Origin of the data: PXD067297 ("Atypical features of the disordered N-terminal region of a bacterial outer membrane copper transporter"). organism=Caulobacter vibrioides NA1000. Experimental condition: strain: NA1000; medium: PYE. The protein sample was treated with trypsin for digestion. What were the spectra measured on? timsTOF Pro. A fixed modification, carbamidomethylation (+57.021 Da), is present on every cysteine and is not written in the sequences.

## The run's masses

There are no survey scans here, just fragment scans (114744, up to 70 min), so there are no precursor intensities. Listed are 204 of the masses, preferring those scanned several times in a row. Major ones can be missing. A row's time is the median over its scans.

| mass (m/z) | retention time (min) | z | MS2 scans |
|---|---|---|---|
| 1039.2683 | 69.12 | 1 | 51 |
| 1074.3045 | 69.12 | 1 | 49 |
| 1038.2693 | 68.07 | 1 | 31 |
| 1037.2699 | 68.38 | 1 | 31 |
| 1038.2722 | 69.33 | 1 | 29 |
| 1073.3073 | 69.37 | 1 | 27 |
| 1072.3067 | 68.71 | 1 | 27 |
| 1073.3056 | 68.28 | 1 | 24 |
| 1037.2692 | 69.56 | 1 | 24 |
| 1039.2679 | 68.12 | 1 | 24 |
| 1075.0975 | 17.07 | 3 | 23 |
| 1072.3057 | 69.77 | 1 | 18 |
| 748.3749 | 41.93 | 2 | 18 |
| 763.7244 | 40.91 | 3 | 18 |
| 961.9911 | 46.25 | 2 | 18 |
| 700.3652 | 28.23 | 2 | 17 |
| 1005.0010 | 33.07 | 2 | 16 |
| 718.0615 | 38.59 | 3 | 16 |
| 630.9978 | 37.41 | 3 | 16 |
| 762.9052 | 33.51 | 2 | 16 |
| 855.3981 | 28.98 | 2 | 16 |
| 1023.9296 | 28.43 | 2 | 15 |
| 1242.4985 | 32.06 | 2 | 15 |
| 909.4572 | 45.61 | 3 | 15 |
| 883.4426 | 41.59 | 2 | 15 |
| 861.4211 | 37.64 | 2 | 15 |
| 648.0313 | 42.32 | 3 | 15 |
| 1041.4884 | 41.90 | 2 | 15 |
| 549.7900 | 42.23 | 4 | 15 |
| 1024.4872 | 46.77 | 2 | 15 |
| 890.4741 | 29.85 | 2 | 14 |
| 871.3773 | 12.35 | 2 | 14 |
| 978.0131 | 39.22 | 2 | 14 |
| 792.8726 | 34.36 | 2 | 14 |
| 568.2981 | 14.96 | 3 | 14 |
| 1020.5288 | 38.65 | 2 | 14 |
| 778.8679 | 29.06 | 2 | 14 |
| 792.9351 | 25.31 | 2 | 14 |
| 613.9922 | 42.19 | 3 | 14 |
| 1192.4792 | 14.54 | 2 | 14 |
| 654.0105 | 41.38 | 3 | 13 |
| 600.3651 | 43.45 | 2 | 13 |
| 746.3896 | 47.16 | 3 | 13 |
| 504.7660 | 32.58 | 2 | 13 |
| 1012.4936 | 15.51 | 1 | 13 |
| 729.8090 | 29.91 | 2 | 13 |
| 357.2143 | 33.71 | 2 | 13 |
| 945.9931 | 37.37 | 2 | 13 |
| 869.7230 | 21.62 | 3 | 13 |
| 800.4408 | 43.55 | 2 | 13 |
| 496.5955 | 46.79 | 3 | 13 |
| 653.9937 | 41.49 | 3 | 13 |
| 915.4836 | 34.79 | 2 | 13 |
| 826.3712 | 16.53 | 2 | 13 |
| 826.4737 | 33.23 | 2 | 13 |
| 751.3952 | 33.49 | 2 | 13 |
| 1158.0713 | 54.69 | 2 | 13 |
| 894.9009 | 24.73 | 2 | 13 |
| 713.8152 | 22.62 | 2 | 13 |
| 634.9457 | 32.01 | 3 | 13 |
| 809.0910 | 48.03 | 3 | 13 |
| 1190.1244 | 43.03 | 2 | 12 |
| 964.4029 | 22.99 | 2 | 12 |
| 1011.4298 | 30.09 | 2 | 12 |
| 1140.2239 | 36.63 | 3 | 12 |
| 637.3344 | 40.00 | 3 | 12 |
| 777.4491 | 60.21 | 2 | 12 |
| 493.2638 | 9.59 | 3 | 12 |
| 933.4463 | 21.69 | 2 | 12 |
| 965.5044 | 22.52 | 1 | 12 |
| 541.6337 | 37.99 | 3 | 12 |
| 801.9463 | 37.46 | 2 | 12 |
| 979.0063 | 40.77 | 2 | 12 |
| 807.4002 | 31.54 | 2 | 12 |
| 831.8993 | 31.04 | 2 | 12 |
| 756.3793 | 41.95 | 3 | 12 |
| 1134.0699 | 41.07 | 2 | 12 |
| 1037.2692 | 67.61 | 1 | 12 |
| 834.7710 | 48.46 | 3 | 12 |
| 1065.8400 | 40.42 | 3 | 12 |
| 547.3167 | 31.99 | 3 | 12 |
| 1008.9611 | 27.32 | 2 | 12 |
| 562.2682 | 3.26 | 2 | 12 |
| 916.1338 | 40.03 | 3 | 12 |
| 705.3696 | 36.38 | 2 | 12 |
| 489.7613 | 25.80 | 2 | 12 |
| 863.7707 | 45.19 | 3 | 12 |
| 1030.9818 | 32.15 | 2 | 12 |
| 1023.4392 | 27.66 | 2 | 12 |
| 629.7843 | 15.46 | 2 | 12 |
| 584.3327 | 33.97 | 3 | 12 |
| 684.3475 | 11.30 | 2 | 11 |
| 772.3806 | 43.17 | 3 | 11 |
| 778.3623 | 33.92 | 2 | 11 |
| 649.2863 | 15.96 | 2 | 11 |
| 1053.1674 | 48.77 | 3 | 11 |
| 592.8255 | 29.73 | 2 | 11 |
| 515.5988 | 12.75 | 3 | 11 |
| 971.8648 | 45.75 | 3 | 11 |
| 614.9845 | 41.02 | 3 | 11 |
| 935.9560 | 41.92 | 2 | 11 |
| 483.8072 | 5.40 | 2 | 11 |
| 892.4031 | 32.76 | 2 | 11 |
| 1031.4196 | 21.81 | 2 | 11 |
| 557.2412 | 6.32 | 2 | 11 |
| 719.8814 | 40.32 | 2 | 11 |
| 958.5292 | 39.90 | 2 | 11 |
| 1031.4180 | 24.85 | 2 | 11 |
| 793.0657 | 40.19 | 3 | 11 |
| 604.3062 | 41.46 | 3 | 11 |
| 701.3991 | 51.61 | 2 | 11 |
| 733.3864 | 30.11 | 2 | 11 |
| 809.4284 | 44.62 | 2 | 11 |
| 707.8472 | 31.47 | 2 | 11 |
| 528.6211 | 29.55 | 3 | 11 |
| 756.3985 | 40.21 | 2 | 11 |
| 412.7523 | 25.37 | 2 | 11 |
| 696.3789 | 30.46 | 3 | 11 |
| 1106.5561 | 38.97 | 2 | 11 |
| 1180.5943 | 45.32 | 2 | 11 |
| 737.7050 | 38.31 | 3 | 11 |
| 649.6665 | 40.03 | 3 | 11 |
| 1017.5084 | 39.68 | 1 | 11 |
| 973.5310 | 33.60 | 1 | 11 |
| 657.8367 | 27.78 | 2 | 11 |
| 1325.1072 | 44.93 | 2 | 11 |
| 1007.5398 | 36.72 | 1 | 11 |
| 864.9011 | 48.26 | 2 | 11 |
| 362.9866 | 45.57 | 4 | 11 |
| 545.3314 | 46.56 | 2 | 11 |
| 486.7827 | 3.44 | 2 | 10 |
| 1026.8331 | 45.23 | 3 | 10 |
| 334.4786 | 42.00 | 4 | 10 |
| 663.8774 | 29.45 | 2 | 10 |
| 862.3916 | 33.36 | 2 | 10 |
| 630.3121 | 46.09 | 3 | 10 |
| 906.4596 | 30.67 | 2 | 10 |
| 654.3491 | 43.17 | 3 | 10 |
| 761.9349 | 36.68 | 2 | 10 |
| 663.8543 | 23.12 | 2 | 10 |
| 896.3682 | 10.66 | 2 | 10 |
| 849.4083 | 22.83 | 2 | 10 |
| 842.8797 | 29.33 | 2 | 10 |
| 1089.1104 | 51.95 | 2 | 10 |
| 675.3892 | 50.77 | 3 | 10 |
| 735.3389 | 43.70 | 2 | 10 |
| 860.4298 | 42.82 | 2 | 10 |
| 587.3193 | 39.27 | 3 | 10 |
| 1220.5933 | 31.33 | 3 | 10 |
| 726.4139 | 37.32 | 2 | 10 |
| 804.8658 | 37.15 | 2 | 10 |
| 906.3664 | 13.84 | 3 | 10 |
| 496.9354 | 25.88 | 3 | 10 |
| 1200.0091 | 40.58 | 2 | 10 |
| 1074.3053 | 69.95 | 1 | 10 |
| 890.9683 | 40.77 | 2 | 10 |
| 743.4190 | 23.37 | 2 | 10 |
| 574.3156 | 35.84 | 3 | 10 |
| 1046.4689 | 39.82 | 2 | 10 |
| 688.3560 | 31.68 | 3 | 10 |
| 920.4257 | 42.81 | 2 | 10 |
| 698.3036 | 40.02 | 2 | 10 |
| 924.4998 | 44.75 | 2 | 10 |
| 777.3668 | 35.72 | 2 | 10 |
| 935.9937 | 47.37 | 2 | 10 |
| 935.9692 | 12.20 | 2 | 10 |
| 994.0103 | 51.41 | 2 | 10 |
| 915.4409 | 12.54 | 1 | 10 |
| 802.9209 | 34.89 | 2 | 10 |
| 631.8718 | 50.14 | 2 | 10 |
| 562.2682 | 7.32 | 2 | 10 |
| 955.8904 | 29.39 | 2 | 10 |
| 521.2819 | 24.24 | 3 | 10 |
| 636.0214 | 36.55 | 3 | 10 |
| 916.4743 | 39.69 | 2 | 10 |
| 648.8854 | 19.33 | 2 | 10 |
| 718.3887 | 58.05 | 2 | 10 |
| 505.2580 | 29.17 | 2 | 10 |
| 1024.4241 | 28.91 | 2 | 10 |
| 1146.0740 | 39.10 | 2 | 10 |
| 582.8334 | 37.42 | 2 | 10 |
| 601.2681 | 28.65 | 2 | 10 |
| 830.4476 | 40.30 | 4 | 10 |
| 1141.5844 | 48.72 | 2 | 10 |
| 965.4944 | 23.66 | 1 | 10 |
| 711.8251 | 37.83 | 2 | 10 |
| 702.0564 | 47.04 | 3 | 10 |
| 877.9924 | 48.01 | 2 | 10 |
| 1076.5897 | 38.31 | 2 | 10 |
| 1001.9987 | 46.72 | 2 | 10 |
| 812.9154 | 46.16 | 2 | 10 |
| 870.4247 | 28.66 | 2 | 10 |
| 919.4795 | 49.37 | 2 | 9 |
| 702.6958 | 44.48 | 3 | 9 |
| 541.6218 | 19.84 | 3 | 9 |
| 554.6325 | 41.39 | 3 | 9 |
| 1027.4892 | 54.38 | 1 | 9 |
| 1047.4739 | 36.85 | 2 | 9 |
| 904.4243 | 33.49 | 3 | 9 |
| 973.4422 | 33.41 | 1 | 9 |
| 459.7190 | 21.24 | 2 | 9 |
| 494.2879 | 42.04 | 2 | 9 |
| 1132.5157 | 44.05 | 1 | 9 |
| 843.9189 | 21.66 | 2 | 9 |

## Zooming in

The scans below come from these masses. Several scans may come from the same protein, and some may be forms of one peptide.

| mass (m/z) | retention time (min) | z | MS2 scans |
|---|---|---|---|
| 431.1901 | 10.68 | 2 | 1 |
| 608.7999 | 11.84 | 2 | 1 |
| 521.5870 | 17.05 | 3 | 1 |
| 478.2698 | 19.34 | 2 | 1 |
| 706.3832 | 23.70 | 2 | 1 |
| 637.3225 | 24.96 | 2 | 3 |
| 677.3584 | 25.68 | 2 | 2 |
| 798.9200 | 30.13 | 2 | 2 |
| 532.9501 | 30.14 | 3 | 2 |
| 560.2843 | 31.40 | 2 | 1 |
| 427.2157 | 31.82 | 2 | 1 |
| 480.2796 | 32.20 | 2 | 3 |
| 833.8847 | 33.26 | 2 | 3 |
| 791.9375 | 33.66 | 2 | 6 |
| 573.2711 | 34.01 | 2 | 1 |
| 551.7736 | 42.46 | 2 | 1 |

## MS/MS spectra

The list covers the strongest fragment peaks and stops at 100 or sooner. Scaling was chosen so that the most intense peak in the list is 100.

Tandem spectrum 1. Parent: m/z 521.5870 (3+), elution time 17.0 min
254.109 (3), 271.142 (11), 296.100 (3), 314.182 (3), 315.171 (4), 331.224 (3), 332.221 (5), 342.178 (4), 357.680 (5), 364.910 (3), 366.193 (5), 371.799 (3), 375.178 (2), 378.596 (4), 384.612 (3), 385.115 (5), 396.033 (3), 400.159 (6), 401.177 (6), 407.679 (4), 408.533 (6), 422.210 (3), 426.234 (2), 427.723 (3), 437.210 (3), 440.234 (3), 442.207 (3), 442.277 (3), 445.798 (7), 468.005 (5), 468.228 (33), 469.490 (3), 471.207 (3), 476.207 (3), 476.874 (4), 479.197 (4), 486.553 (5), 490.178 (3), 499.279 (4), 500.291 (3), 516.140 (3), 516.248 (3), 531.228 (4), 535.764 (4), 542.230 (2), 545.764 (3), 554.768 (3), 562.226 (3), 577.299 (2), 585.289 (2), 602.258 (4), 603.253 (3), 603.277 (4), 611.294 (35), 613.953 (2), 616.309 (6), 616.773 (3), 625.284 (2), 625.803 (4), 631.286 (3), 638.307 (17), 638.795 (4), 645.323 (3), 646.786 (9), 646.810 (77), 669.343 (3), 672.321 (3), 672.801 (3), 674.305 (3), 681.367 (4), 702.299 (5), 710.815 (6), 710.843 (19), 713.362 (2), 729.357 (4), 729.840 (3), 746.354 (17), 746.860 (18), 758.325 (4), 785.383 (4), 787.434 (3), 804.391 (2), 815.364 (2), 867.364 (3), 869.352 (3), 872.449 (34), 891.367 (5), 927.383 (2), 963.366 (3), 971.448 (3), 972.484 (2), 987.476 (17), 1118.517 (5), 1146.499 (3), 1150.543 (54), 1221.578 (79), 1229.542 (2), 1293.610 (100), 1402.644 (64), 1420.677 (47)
Interpretation: AAQAAYDAAHFDRR [0.99]
Protein: Periplasmic multidrug efflux lipoprotein (CCNA_03218, A0A0H3CCK1)
Explained peaks:
b3: 271.142
a4: 314.182
y2: 331.224
b4: 342.178
y7-H2O²⁺: 427.723
y10²⁺: 611.294
b12²⁺: 616.773
y11-NH3²⁺: 638.307
y11²⁺: 646.810
y12²⁺: 710.843
y13²⁺: 746.354
y13²⁺ 13C: 746.860
b9-H2O: 815.364
y7: 872.449
y8: 987.476
y9: 1150.543
y10: 1221.578
y12: 1420.677

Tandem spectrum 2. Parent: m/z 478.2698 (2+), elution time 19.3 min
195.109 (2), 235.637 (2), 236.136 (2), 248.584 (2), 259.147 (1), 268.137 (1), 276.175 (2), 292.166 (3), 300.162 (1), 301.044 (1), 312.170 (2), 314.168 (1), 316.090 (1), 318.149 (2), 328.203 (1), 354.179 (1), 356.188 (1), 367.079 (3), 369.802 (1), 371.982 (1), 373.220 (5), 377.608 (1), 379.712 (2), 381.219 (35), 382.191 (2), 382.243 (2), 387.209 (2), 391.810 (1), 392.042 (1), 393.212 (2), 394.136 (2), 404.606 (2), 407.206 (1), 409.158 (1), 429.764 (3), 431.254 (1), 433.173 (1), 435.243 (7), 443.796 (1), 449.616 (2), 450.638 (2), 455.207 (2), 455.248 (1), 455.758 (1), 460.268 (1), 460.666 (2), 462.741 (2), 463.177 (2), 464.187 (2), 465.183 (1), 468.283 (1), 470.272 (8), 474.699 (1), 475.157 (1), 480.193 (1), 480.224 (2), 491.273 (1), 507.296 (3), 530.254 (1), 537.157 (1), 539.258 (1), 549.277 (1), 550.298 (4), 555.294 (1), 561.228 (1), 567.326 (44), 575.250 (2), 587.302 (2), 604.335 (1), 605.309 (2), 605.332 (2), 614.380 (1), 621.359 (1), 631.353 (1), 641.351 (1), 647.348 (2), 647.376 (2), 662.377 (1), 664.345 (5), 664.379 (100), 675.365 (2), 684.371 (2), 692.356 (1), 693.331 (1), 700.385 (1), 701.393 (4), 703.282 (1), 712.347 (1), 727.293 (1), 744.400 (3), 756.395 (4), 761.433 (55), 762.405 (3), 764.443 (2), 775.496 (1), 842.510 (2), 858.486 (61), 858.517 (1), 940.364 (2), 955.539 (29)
Interpretation: PPPPPPPTR [0.99]
Protein: Uncharacterized protein (CCNA_03119, A0A0H3CBG2)
Explained peaks:
y4²⁺: 235.637
b3: 292.166
y3: 373.220
y7²⁺: 381.219
internal PPPT: 393.212
y4: 470.272
y5-NH3: 550.298
y5: 567.326
y6-NH3: 647.348
y6: 664.379
y7-NH3: 744.400
y7: 761.433
y8: 858.486
parent: 955.539

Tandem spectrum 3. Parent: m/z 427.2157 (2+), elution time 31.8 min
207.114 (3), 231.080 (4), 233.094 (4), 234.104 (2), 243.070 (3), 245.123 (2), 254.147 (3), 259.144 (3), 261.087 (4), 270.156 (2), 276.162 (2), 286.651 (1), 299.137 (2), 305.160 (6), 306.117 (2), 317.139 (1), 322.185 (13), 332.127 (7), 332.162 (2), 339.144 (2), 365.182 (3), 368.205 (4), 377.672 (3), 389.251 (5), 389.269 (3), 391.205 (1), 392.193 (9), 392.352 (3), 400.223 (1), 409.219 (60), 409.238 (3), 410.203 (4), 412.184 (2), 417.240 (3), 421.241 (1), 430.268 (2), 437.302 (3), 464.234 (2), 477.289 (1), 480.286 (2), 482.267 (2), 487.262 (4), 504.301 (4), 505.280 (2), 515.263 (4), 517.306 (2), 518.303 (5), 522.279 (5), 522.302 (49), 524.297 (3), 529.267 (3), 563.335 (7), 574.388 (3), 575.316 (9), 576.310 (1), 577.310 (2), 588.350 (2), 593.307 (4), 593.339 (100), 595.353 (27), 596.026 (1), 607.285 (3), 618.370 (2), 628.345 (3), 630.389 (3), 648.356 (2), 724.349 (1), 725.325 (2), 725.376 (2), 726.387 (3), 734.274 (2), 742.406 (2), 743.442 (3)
Interpretation: EMALSFR [0.95]
Protein: Periplasmic multidrug efflux lipoprotein (CCNA_03218, A0A0H3CCK1)
Explained peaks:
a2: 233.094
b2: 261.087
y2-NH3: 305.160
y2: 322.185
b3: 332.127
y3-H2O: 391.205
y3-NH3: 392.193
y3: 409.219
y4-NH3: 505.280
y4: 522.302
y5-NH3: 576.310
y5: 593.339

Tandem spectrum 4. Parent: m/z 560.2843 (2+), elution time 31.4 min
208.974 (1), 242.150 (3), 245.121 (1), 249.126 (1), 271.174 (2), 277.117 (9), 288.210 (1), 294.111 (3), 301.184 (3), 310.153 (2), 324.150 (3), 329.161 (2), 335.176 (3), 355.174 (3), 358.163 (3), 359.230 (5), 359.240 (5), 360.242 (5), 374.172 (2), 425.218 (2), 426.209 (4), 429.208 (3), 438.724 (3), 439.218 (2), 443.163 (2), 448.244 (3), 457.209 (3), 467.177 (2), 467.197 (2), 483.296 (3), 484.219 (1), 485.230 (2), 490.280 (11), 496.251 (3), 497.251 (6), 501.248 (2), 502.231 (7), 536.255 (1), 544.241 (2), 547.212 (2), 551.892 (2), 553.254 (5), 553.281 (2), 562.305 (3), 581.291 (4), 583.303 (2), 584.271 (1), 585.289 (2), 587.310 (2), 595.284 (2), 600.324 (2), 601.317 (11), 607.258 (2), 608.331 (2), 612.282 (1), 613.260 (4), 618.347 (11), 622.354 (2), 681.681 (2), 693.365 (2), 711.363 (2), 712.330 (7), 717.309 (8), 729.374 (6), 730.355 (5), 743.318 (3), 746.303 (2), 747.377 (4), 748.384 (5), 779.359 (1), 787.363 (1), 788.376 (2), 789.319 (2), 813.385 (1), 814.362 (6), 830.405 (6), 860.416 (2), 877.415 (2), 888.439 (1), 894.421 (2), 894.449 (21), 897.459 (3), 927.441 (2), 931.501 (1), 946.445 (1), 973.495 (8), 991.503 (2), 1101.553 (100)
Interpretation: QPFEQMALR [0.99]
Protein: LacI-family transcriptional regulator (CCNA_01020, A0A0H3C5A4)
Explained peaks:
y2-NH3: 271.174
b3-H2O: 355.174
y3: 359.240
internal PFE: 374.172
y7-H2O²⁺: 438.724
y7-NH3²⁺: 439.218
b4-H2O: 484.219
y4: 490.280
y8²⁺: 496.251
b4: 502.231
y5-NH3: 601.317
b5-H2O: 612.282
b5-NH3: 613.260
y5: 618.347
y6-H2O: 729.374
y6-NH3: 730.355
b6-H2O: 743.318
y6: 747.377
b7-H2O: 814.362
y7-NH3: 877.415
y7: 894.449
b8-H2O: 927.441
y8-H2O: 973.495
y8: 991.503

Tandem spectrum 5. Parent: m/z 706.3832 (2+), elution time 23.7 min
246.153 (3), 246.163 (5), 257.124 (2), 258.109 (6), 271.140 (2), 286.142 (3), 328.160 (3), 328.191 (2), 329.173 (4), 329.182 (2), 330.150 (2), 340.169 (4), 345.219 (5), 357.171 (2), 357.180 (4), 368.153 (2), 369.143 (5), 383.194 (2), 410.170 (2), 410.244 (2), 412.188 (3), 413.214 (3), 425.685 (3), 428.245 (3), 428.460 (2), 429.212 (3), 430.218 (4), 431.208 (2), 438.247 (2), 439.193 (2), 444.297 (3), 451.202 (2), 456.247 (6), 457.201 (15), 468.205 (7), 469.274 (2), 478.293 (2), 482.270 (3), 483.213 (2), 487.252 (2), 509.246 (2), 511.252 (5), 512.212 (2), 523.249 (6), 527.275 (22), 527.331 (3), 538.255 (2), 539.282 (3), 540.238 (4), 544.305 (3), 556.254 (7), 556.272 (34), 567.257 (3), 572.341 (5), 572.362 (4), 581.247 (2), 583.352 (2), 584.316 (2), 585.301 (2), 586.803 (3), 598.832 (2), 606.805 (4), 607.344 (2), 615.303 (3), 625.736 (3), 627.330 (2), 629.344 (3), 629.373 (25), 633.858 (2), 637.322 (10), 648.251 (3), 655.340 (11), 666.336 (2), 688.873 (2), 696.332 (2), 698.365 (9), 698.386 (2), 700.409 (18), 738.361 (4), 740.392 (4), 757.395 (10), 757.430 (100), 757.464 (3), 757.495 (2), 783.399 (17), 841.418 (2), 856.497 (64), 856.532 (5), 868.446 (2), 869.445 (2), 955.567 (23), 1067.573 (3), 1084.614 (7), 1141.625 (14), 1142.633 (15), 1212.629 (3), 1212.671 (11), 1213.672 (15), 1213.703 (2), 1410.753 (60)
Interpretation: AQAGEVVGAGQVVAR [0.99]
Protein: Periplasmic multidrug efflux lipoprotein (CCNA_03218, A0A0H3CCK1)
Explained peaks:
y2: 246.153
internal QAG: 257.124
internal AGE: 258.109
b3: 271.140
internal GEV: 286.142
b4: 328.160
y3: 345.219
a5: 429.212
b5-H2O: 439.193
y4: 444.297
b5: 457.201
y10²⁺: 478.293
b6-H2O: 538.255
b6: 556.272
y5: 572.341
y6: 629.373
b7-H2O: 637.322
b7: 655.340
y7: 700.409
y8-NH3: 740.392
y8: 757.430
b9: 783.399
y9: 856.497
y10: 955.567
y11-NH3: 1067.573
y11: 1084.614
y12: 1141.625
y12 13C: 1142.633
y13: 1212.671
y13 13C: 1213.672

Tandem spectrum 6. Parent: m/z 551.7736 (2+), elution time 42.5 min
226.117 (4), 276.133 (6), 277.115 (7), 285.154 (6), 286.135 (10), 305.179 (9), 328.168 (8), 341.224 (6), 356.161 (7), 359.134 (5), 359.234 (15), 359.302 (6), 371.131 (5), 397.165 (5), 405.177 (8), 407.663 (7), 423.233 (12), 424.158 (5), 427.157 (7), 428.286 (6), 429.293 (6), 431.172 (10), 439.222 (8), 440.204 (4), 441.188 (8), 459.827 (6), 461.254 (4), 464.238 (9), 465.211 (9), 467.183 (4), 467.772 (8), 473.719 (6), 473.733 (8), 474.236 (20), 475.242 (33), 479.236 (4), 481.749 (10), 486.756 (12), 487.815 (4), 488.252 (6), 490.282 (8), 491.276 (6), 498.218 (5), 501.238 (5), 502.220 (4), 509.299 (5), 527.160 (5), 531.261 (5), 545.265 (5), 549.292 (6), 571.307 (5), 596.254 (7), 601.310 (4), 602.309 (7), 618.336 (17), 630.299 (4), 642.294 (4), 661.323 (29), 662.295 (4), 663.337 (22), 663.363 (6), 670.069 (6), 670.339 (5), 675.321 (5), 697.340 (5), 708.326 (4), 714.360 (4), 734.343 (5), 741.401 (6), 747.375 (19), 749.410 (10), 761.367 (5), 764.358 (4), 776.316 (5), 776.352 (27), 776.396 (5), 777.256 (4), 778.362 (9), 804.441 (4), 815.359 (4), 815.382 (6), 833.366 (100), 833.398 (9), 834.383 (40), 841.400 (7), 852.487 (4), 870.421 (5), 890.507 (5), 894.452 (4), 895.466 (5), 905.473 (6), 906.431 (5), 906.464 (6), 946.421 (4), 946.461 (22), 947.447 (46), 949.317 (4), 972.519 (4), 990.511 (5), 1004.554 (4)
Relative to scan 4, this peptide measures about 17.02 Da lighter. The peaks in common include that scan's y3, y4, y5, y6 and y7.
Interpretation: (-17.03)-QPFEQMALR [0.90]
Protein: LacI-family transcriptional regulator (CCNA_01020, A0A0H3C5A4)
Explained peaks:
a3: 328.168
b3: 356.161
y3: 359.234
y7-NH3²⁺: 439.222
b4-H2O: 467.183
y4: 490.282
y5-NH3: 601.310
y5: 618.336
y6: 747.375
y7: 894.452

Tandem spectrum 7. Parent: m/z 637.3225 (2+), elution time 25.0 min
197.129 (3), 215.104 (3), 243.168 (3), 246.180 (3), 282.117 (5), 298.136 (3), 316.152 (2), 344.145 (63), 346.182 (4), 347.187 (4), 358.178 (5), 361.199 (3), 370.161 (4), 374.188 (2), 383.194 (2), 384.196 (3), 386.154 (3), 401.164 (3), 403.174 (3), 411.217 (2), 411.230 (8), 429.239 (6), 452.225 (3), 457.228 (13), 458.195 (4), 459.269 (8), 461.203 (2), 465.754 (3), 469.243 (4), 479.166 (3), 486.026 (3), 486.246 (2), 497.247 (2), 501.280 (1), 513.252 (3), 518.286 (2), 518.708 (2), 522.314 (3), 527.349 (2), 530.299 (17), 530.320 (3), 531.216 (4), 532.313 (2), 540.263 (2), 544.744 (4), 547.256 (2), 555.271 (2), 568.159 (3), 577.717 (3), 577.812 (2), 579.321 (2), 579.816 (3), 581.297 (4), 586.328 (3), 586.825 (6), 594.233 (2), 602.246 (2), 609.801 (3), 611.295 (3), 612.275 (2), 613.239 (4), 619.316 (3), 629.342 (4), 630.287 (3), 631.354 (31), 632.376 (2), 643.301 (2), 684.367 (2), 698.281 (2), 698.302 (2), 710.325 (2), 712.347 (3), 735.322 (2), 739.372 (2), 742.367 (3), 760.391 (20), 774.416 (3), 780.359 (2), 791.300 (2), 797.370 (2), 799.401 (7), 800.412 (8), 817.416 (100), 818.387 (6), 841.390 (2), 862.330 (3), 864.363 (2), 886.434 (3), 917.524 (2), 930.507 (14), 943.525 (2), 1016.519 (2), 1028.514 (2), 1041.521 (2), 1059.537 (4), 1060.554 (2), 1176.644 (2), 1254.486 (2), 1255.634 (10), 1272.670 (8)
Interpretation: VDEIGETALNGR [0.99]
Protein: Periplasmic multidrug efflux lipoprotein (CCNA_03218, A0A0H3CCK1)
Explained peaks:
b2: 215.104
a3: 316.152
b3: 344.145
y3: 346.182
b4: 457.228
y4: 459.269
y9²⁺: 465.754
y5: 530.299
y6: 631.354
b6: 643.301
y7: 760.391
b8-H2O: 797.370
y8-H2O: 799.401
y8: 817.416
y9: 930.507
y10-H2O: 1041.521
y10: 1059.537

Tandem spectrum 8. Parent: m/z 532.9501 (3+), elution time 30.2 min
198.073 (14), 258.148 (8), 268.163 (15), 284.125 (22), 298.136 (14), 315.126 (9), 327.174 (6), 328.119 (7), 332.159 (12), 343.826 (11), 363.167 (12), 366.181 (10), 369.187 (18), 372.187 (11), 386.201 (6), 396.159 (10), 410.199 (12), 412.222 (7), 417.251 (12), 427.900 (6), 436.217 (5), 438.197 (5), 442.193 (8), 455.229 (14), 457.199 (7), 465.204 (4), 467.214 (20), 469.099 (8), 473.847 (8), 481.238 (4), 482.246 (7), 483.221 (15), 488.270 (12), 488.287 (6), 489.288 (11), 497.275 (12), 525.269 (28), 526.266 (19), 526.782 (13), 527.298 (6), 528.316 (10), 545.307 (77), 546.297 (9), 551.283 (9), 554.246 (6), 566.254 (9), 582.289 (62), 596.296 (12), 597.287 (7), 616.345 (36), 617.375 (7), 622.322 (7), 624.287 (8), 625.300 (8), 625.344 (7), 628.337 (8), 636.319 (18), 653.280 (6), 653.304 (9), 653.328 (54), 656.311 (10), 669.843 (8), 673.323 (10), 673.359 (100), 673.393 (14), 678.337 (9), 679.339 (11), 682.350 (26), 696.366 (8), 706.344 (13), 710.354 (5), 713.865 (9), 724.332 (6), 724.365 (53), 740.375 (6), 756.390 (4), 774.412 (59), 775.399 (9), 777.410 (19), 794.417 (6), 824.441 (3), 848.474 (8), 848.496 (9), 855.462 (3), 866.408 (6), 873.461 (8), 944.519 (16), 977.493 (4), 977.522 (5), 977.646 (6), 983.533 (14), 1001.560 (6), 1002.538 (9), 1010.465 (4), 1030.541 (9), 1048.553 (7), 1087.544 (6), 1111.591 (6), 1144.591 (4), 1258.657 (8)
Interpretation: VAAPDAAGAVTGAGALER [0.99]
Protein: Periplasmic multidrug efflux lipoprotein (CCNA_03218, A0A0H3CCK1)
Explained peaks:
internal VTG: 258.148
internal APD: 284.125
y3: 417.251
b5-H2O: 436.217
internal PDAAGA: 483.221
y4: 488.287
a6: 497.275
b6: 525.269
y5-H2O: 527.298
y5: 545.307
b7: 596.296
y6: 616.345
b8: 653.328
y15-NH3²⁺: 669.843
y7: 673.359
y15²⁺: 678.337
a9: 696.366
b9-H2O: 706.344
y16²⁺: 713.865
b9: 724.365
y17-H2O²⁺: 740.375
y8-H2O: 756.390
y8: 774.412
y9-H2O: 855.462
y10: 944.519
y11-H2O: 983.533
y14: 1258.657

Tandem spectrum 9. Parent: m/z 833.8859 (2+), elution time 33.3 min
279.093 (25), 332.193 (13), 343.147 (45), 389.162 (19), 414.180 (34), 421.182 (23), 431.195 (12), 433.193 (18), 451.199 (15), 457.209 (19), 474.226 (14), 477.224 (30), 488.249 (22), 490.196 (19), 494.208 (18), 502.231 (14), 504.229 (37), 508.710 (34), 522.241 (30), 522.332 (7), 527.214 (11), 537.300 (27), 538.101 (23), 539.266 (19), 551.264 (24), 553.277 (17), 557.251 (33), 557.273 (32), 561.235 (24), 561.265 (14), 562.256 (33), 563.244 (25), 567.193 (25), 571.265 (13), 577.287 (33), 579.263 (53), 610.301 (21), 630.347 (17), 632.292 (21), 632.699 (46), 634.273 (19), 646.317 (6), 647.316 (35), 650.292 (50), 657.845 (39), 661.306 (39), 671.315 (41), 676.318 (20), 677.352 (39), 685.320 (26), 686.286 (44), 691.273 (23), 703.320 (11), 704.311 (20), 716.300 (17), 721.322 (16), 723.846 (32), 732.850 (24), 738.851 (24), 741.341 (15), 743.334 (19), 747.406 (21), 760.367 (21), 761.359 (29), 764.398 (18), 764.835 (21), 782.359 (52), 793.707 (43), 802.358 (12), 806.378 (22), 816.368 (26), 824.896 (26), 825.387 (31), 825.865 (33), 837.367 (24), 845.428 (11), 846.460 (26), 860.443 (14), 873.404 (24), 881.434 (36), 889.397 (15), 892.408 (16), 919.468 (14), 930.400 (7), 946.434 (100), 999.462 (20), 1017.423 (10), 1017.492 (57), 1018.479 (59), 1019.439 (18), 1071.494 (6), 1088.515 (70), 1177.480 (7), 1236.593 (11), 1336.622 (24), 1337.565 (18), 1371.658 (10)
Interpretation: AMQTFAAWNANEGAGK [0.99]
Protein: LacI-family transcriptional regulator (CCNA_01020, A0A0H3C5A4)
Explained peaks:
y4: 332.193
b4-H2O: 414.180
a5: 551.264
y6-H2O: 557.273
b5: 579.263
b6-H2O: 632.292
y7: 646.317
b6: 650.292
b7-H2O: 703.320
b7-NH3: 704.311
b7: 721.322
y14-H2O²⁺: 723.846
y14²⁺: 732.850
y8-NH3: 743.334
y8: 760.367
parent-H2O²⁺: 824.896
parent-NH3²⁺: 825.387
b8-H2O: 889.397
y9: 946.434
y10-H2O: 999.462
y10: 1017.492
y11-NH3: 1071.494
y11: 1088.515
y13: 1336.622

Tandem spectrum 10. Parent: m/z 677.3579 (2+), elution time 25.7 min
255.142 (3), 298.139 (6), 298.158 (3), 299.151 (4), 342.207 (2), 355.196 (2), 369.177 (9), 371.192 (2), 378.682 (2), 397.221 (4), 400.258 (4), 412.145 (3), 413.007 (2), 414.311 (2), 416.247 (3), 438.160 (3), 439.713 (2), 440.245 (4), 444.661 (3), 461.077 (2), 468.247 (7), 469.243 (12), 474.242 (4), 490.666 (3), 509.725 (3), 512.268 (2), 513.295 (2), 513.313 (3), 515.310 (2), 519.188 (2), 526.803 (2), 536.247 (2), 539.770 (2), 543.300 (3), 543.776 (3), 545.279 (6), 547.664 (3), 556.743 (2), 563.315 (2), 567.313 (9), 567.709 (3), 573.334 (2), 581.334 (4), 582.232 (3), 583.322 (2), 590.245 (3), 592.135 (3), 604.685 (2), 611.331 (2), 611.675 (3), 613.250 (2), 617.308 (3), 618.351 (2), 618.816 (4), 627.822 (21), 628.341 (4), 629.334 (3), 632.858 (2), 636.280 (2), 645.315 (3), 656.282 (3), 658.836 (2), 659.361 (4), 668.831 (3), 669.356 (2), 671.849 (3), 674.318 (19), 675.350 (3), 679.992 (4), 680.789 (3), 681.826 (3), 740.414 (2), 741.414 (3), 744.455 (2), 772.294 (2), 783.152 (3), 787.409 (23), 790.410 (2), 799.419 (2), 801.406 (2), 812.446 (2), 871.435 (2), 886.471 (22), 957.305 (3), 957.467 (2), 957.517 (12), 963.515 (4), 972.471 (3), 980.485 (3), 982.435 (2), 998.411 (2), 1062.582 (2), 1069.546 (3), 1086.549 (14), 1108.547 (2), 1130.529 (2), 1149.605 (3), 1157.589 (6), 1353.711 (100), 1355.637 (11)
Interpretation: VPAEAVLEANGQR [0.99]
Protein: Periplasmic multidrug efflux lipoprotein (CCNA_03218, A0A0H3CCK1)
Explained peaks:
internal PAE: 298.139
internal PAEA: 369.177
internal AEAV: 371.192
b5: 468.247
y4: 474.242
y10²⁺: 543.776
y5: 545.279
b6: 567.313
y12-H2O²⁺: 618.816
y12²⁺: 627.822
y6: 674.318
y7: 787.409
y8: 886.471
y9: 957.517
y10-NH3: 1069.546
y10: 1086.549
y11: 1157.589
parent: 1353.711

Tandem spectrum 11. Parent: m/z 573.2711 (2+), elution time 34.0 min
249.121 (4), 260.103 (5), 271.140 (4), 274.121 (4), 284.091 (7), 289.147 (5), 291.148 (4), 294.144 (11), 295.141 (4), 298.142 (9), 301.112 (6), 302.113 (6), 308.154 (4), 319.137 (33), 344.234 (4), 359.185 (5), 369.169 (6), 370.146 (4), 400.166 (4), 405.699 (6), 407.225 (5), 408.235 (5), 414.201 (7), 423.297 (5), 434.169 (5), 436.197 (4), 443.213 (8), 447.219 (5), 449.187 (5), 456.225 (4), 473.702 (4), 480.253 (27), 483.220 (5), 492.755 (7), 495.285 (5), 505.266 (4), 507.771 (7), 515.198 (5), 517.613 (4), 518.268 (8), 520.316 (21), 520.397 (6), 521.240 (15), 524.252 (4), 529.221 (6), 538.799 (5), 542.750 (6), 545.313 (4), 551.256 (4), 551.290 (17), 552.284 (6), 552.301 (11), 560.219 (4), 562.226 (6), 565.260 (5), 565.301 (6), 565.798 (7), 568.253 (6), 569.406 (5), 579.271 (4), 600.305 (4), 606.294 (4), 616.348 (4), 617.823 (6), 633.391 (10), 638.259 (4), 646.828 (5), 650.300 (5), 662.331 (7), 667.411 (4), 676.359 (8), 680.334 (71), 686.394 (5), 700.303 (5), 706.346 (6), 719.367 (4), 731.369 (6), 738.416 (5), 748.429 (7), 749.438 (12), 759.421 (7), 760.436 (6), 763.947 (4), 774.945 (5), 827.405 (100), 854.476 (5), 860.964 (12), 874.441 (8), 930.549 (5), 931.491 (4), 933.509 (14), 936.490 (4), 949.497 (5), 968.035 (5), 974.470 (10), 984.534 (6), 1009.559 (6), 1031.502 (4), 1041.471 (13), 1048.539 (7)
Interpretation: NGFFEAYAAR [0.99]
Protein: LacI-family transcriptional regulator (CCNA_01020, A0A0H3C5A4)
Explained peaks:
a3: 291.148
b3-NH3: 302.113
b3: 319.137
y7-NH3²⁺: 405.699
y7²⁺: 414.201
b4-NH3: 449.187
y4: 480.253
y5: 551.290
y6-H2O: 662.331
y6: 680.334
y7: 827.405
y8: 974.470
y9: 1031.502

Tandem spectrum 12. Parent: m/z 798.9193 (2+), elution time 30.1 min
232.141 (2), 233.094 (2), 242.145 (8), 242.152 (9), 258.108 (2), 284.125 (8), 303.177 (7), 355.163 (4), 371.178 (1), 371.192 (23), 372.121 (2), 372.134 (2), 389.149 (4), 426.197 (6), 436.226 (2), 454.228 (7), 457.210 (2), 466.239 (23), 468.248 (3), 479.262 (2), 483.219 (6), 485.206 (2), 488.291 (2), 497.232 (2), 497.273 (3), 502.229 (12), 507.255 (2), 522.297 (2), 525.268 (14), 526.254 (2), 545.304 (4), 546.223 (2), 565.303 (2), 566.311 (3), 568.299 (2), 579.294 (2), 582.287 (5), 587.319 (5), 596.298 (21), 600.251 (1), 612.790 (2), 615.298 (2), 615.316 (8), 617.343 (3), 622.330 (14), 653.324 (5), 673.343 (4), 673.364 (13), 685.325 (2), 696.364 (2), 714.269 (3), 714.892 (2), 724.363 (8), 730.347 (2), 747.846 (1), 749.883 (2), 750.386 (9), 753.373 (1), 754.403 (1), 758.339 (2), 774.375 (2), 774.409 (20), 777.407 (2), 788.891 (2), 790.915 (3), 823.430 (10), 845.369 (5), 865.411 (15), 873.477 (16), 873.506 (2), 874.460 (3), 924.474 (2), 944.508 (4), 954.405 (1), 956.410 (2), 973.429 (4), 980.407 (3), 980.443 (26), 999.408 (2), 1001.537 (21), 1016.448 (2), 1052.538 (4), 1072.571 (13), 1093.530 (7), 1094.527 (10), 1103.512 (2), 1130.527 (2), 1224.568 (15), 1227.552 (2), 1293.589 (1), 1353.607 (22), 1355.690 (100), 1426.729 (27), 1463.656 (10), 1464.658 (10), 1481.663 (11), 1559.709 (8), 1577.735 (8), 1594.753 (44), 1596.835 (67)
The same neutral mass as scan 8, in a different charge state and at about the same time. Recurring here: that scan's b6, b7, b8, b9, y5, y7, y8 and y10.
Interpretation: VAAPDAAGAVTGAGALER [0.99]
Protein: Periplasmic multidrug efflux lipoprotein (CCNA_03218, A0A0H3CCK1)
Explained peaks:
b3: 242.152
internal DAA: 258.108
internal APD: 284.125
internal AAPD: 355.163
b5: 454.228
internal PDAAGA: 483.219
a6: 497.273
b6-H2O: 507.255
b6: 525.268
y5: 545.304
b7: 596.298
b8: 653.324
y7: 673.364
a9: 696.364
b9: 724.363
y8: 774.409
b10: 823.430
y9: 873.477
b11: 924.474
y10: 944.508
y11: 1001.537
b13: 1052.538
y12: 1072.571
y15: 1355.690
y16: 1426.729
parent: 1596.835
Another precursor seems to contribute: IQEMLDDQGVYAGR, 2+, precursor 797.88. Ions: y2 232.141, y3 303.177, b3 371.192, y4 466.239, b4 502.229, b5 615.316, y6 622.330, b6 730.347, y7 750.386, b7 845.369, y8 865.411, b8 973.429, y9 980.443, y10 1093.530, y11 1224.568, y12 1353.607, y13 1481.663

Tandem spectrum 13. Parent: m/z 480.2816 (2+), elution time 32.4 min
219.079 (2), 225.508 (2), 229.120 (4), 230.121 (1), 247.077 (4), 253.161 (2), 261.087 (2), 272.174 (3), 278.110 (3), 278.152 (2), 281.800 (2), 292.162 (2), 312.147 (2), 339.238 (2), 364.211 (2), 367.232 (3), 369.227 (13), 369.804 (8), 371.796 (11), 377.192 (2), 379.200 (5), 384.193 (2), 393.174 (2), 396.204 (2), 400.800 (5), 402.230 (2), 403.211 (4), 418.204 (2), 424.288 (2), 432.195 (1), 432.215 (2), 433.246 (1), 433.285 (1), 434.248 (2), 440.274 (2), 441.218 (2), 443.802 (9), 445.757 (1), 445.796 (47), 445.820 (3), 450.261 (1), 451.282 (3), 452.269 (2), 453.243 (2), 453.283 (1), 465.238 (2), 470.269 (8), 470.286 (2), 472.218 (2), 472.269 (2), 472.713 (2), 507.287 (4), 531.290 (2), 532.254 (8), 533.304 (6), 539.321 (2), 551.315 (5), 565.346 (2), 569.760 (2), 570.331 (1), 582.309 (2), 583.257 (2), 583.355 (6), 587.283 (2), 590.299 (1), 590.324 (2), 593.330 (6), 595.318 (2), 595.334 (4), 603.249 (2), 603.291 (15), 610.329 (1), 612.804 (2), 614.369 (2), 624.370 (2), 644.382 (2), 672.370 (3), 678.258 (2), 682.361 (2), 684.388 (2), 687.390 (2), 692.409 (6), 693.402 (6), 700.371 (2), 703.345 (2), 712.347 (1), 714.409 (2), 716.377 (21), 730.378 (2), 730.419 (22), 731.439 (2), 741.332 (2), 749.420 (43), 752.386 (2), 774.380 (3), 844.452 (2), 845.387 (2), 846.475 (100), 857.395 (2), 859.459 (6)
Interpretation: IPGVLTTMK [0.99]
Protein: Periplasmic multidrug efflux lipoprotein (CCNA_03218, A0A0H3CCK1)
Explained peaks:
y2: 278.152
a4: 339.238
b4: 367.232
y3: 379.200
y5: 593.330
y7: 749.420
y8: 846.475
Another precursor seems to contribute: VEFLTPPR, 2+, precursor 479.77. Ions: y4 470.269, y5 583.355, y6 730.419, y7 859.459

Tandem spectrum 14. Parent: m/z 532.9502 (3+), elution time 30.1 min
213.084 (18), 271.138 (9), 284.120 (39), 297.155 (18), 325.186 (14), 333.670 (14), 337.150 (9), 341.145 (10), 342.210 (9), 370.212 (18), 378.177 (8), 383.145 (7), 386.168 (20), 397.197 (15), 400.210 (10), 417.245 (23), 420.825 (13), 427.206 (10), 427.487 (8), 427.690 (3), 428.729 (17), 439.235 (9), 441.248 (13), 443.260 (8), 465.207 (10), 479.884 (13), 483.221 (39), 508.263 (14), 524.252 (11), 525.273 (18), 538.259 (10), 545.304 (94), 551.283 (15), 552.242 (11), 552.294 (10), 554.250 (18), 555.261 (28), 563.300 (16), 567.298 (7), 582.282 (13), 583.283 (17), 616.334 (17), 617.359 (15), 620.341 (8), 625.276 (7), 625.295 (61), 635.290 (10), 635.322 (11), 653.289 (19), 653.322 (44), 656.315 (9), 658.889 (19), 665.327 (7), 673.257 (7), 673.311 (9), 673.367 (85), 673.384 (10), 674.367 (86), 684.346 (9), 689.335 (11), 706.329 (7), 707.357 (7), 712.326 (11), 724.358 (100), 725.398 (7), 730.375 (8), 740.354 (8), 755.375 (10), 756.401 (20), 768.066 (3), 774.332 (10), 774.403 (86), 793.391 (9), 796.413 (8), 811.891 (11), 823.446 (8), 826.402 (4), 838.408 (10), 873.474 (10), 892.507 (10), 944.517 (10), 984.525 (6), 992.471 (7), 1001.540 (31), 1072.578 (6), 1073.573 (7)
The same precursor as scan 8 and at about the same time. Recurring here: that scan's b8, b9, y3, y5, y6, y7, y8 and y10.
Interpretation: VAAPDAAGAVTGAGALER [0.99]
Protein: Periplasmic multidrug efflux lipoprotein (CCNA_03218, A0A0H3CCK1)
Explained peaks:
internal AAGA: 271.138
y3: 417.245
y9-NH3²⁺: 428.729
internal PDAAGA: 483.221
b6: 525.273
y5: 545.304
y13-H2O²⁺: 563.300
y6: 616.334
b8-H2O: 635.322
b8: 653.322
y7: 673.367
b9: 724.358
y8-H2O: 756.401
y8: 774.403
b10: 823.446
y9: 873.474
y10: 944.517
y11-NH3: 984.525
y11: 1001.540
y12: 1072.578
y12 13C: 1073.573

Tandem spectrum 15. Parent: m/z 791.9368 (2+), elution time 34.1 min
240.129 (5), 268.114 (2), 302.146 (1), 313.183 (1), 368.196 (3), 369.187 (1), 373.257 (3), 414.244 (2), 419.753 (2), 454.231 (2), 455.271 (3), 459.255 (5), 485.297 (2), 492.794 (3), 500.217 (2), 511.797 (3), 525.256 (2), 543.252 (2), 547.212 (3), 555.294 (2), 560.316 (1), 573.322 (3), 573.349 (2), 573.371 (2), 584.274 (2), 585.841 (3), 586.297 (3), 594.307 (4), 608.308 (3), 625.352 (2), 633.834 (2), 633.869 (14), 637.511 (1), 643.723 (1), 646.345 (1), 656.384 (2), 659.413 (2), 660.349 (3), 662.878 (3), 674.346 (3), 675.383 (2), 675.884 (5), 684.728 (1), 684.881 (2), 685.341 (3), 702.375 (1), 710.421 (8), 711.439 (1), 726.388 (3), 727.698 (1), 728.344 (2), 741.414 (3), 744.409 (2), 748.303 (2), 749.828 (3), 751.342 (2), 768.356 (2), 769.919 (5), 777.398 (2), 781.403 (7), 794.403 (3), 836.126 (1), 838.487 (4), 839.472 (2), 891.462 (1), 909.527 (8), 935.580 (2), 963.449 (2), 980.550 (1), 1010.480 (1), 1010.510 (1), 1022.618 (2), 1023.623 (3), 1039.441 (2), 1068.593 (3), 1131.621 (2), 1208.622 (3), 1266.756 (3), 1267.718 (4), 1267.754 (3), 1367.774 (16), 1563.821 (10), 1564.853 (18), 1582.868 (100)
Interpretation: TNTPFLAQHSLVVR [0.99]
Protein: LacI-family transcriptional regulator (CCNA_01020, A0A0H3C5A4)
Explained peaks:
y3: 373.257
y7²⁺: 419.753
y8²⁺: 455.271
b5-H2O: 543.252
y5: 573.371
y11-NH3²⁺: 625.352
y11²⁺: 633.869
b12-H2O²⁺: 646.345
b6: 674.346
y12-H2O²⁺: 675.383
y12-NH3²⁺: 675.884
y6: 710.421
y13²⁺: 741.414
y7: 838.487
y8: 909.527
b9: 1010.510
y9: 1022.618
y9 13C: 1023.623
y11: 1266.756
y11 13C: 1267.754
y12: 1367.774
parent: 1582.868

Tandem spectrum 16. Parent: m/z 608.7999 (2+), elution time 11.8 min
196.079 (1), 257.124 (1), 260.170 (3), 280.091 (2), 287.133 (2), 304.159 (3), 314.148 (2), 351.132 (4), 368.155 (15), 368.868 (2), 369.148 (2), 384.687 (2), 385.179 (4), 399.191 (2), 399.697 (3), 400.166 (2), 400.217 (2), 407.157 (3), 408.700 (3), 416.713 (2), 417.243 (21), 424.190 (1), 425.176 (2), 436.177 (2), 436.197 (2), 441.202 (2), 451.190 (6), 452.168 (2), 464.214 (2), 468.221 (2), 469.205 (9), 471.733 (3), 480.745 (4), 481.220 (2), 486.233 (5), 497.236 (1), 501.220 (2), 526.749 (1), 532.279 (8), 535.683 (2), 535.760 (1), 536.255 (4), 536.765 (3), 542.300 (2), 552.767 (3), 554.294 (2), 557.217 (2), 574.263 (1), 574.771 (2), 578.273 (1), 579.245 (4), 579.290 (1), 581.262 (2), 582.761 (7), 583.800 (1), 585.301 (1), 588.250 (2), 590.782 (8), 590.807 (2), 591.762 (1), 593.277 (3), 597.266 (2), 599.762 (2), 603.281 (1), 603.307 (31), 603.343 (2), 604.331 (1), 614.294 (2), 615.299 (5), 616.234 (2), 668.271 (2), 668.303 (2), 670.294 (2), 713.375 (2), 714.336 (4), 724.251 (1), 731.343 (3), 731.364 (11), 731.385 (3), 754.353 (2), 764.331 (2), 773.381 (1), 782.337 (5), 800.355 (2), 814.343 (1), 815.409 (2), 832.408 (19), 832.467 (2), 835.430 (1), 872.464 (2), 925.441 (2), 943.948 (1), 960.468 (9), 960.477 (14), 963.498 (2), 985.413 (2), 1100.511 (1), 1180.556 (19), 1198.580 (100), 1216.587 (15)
Interpretation: QQQTQADLER [0.99]
Protein: Periplasmic multidrug efflux lipoprotein (CCNA_03218, A0A0H3CCK1)
Explained peaks:
b2: 257.124
y2-NH3: 287.133
y2: 304.159
b3-NH3: 368.155
b3: 385.179
y3-NH3: 400.217
y7²⁺: 416.713
y3: 417.243
b4-H2O: 468.221
b4-NH3: 469.205
y8-H2O²⁺: 471.733
y8²⁺: 480.745
b4: 486.233
y4: 532.279
y9-H2O²⁺: 535.760
y9-NH3²⁺: 536.255
y5-H2O: 585.301
b5-NH3: 597.266
y5: 603.307
b5: 614.294
b6-NH3: 668.303
y6-NH3: 714.336
y6: 731.364
b7-H2O: 782.337
b7: 800.355
y7: 832.408
y8: 960.477
parent: 1216.587

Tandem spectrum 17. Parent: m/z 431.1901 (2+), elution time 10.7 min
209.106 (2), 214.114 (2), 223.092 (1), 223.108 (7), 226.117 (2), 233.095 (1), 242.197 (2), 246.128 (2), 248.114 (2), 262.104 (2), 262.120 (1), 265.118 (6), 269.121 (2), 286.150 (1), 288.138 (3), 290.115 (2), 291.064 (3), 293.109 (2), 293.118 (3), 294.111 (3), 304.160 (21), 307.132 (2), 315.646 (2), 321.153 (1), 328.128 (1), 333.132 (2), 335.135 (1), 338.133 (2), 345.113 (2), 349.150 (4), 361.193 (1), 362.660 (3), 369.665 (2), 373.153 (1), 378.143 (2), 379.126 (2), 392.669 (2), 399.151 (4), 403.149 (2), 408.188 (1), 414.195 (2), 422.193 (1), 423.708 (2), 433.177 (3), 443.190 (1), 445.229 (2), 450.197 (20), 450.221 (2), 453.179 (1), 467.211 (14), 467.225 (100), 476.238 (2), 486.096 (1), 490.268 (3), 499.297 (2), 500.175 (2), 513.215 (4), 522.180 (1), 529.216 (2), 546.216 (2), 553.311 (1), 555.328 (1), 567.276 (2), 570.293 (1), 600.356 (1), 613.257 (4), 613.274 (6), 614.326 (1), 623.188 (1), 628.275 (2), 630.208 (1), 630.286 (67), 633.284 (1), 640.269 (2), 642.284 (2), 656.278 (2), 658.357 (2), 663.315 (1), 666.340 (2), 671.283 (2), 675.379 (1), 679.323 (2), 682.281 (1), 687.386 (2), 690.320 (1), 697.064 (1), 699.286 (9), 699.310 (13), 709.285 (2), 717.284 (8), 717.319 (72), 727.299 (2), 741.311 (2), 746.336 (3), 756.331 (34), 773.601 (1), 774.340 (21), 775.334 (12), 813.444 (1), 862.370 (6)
Interpretation: SGSYYER [0.99]
Protein: Uncharacterized protein (CCNA_03119, A0A0H3CBG2)
Explained peaks:
y2-H2O: 286.150
y2: 304.160
y4-NH3²⁺: 307.132
y4²⁺: 315.646
y3-NH3: 450.197
y3: 467.225
y4-NH3: 613.257
y4: 630.286
y5-H2O: 699.310
y5: 717.319
y6-H2O: 756.331
y6: 774.340

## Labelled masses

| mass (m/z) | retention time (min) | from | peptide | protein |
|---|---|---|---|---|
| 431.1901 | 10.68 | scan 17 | SGSYYER | Uncharacterized protein (A0A0H3CBG2) |
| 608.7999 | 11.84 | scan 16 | QQQTQADLER | Periplasmic multidrug efflux lipoprotein (A0A0H3CCK1) |
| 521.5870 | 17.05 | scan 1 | AAQAAYDAAHFDRR | Periplasmic multidrug efflux lipoprotein (A0A0H3CCK1) |
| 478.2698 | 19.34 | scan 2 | PPPPPPPTR | Uncharacterized protein (A0A0H3CBG2) |
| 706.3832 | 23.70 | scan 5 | AQAGEVVGAGQVVAR | Periplasmic multidrug efflux lipoprotein (A0A0H3CCK1) |
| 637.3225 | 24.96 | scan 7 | VDEIGETALNGR | Periplasmic multidrug efflux lipoprotein (A0A0H3CCK1) |
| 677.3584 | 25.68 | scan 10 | VPAEAVLEANGQR | Periplasmic multidrug efflux lipoprotein (A0A0H3CCK1) |
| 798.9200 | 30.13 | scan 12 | VAAPDAAGAVTGAGALER | Periplasmic multidrug efflux lipoprotein (A0A0H3CCK1) |
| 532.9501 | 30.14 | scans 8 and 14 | VAAPDAAGAVTGAGALER | Periplasmic multidrug efflux lipoprotein (A0A0H3CCK1) |
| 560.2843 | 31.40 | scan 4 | QPFEQMALR | LacI-family transcriptional regulator (A0A0H3C5A4) |
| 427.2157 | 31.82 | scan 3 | EMALSFR | Periplasmic multidrug efflux lipoprotein (A0A0H3CCK1) |
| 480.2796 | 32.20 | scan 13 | IPGVLTTMK | Periplasmic multidrug efflux lipoprotein (A0A0H3CCK1) |
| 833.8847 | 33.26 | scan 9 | AMQTFAAWNANEGAGK | LacI-family transcriptional regulator (A0A0H3C5A4) |
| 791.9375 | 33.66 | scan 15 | TNTPFLAQHSLVVR | LacI-family transcriptional regulator (A0A0H3C5A4) |
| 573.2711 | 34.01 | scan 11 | NGFFEAYAAR | LacI-family transcriptional regulator (A0A0H3C5A4) |
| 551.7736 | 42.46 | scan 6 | (-17.03)-QPFEQMALR | LacI-family transcriptional regulator (A0A0H3C5A4) |

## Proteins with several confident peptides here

- Scans 1, 3, 5, 7, 8, 10, 12, 13, 14 and 16: 8 peptides of Periplasmic multidrug efflux lipoprotein (CCNA_03218, A0A0H3CCK1). These scans cover residues 45-62, 65-80, 105-114, 145-158, 175-189, 221-232 and 285-297 of its 358 residues.
- Scans 2 and 17: 2 peptides of Uncharacterized protein (CCNA_03119, A0A0H3CBG2). These scans cover residues 80-88 and 122-128 of its 132 residues.
- Scans 4, 6, 9, 11 and 15: 4 peptides of LacI-family transcriptional regulator (CCNA_01020, A0A0H3C5A4). These scans cover residues 198-207 and 293-331 of its 347 residues.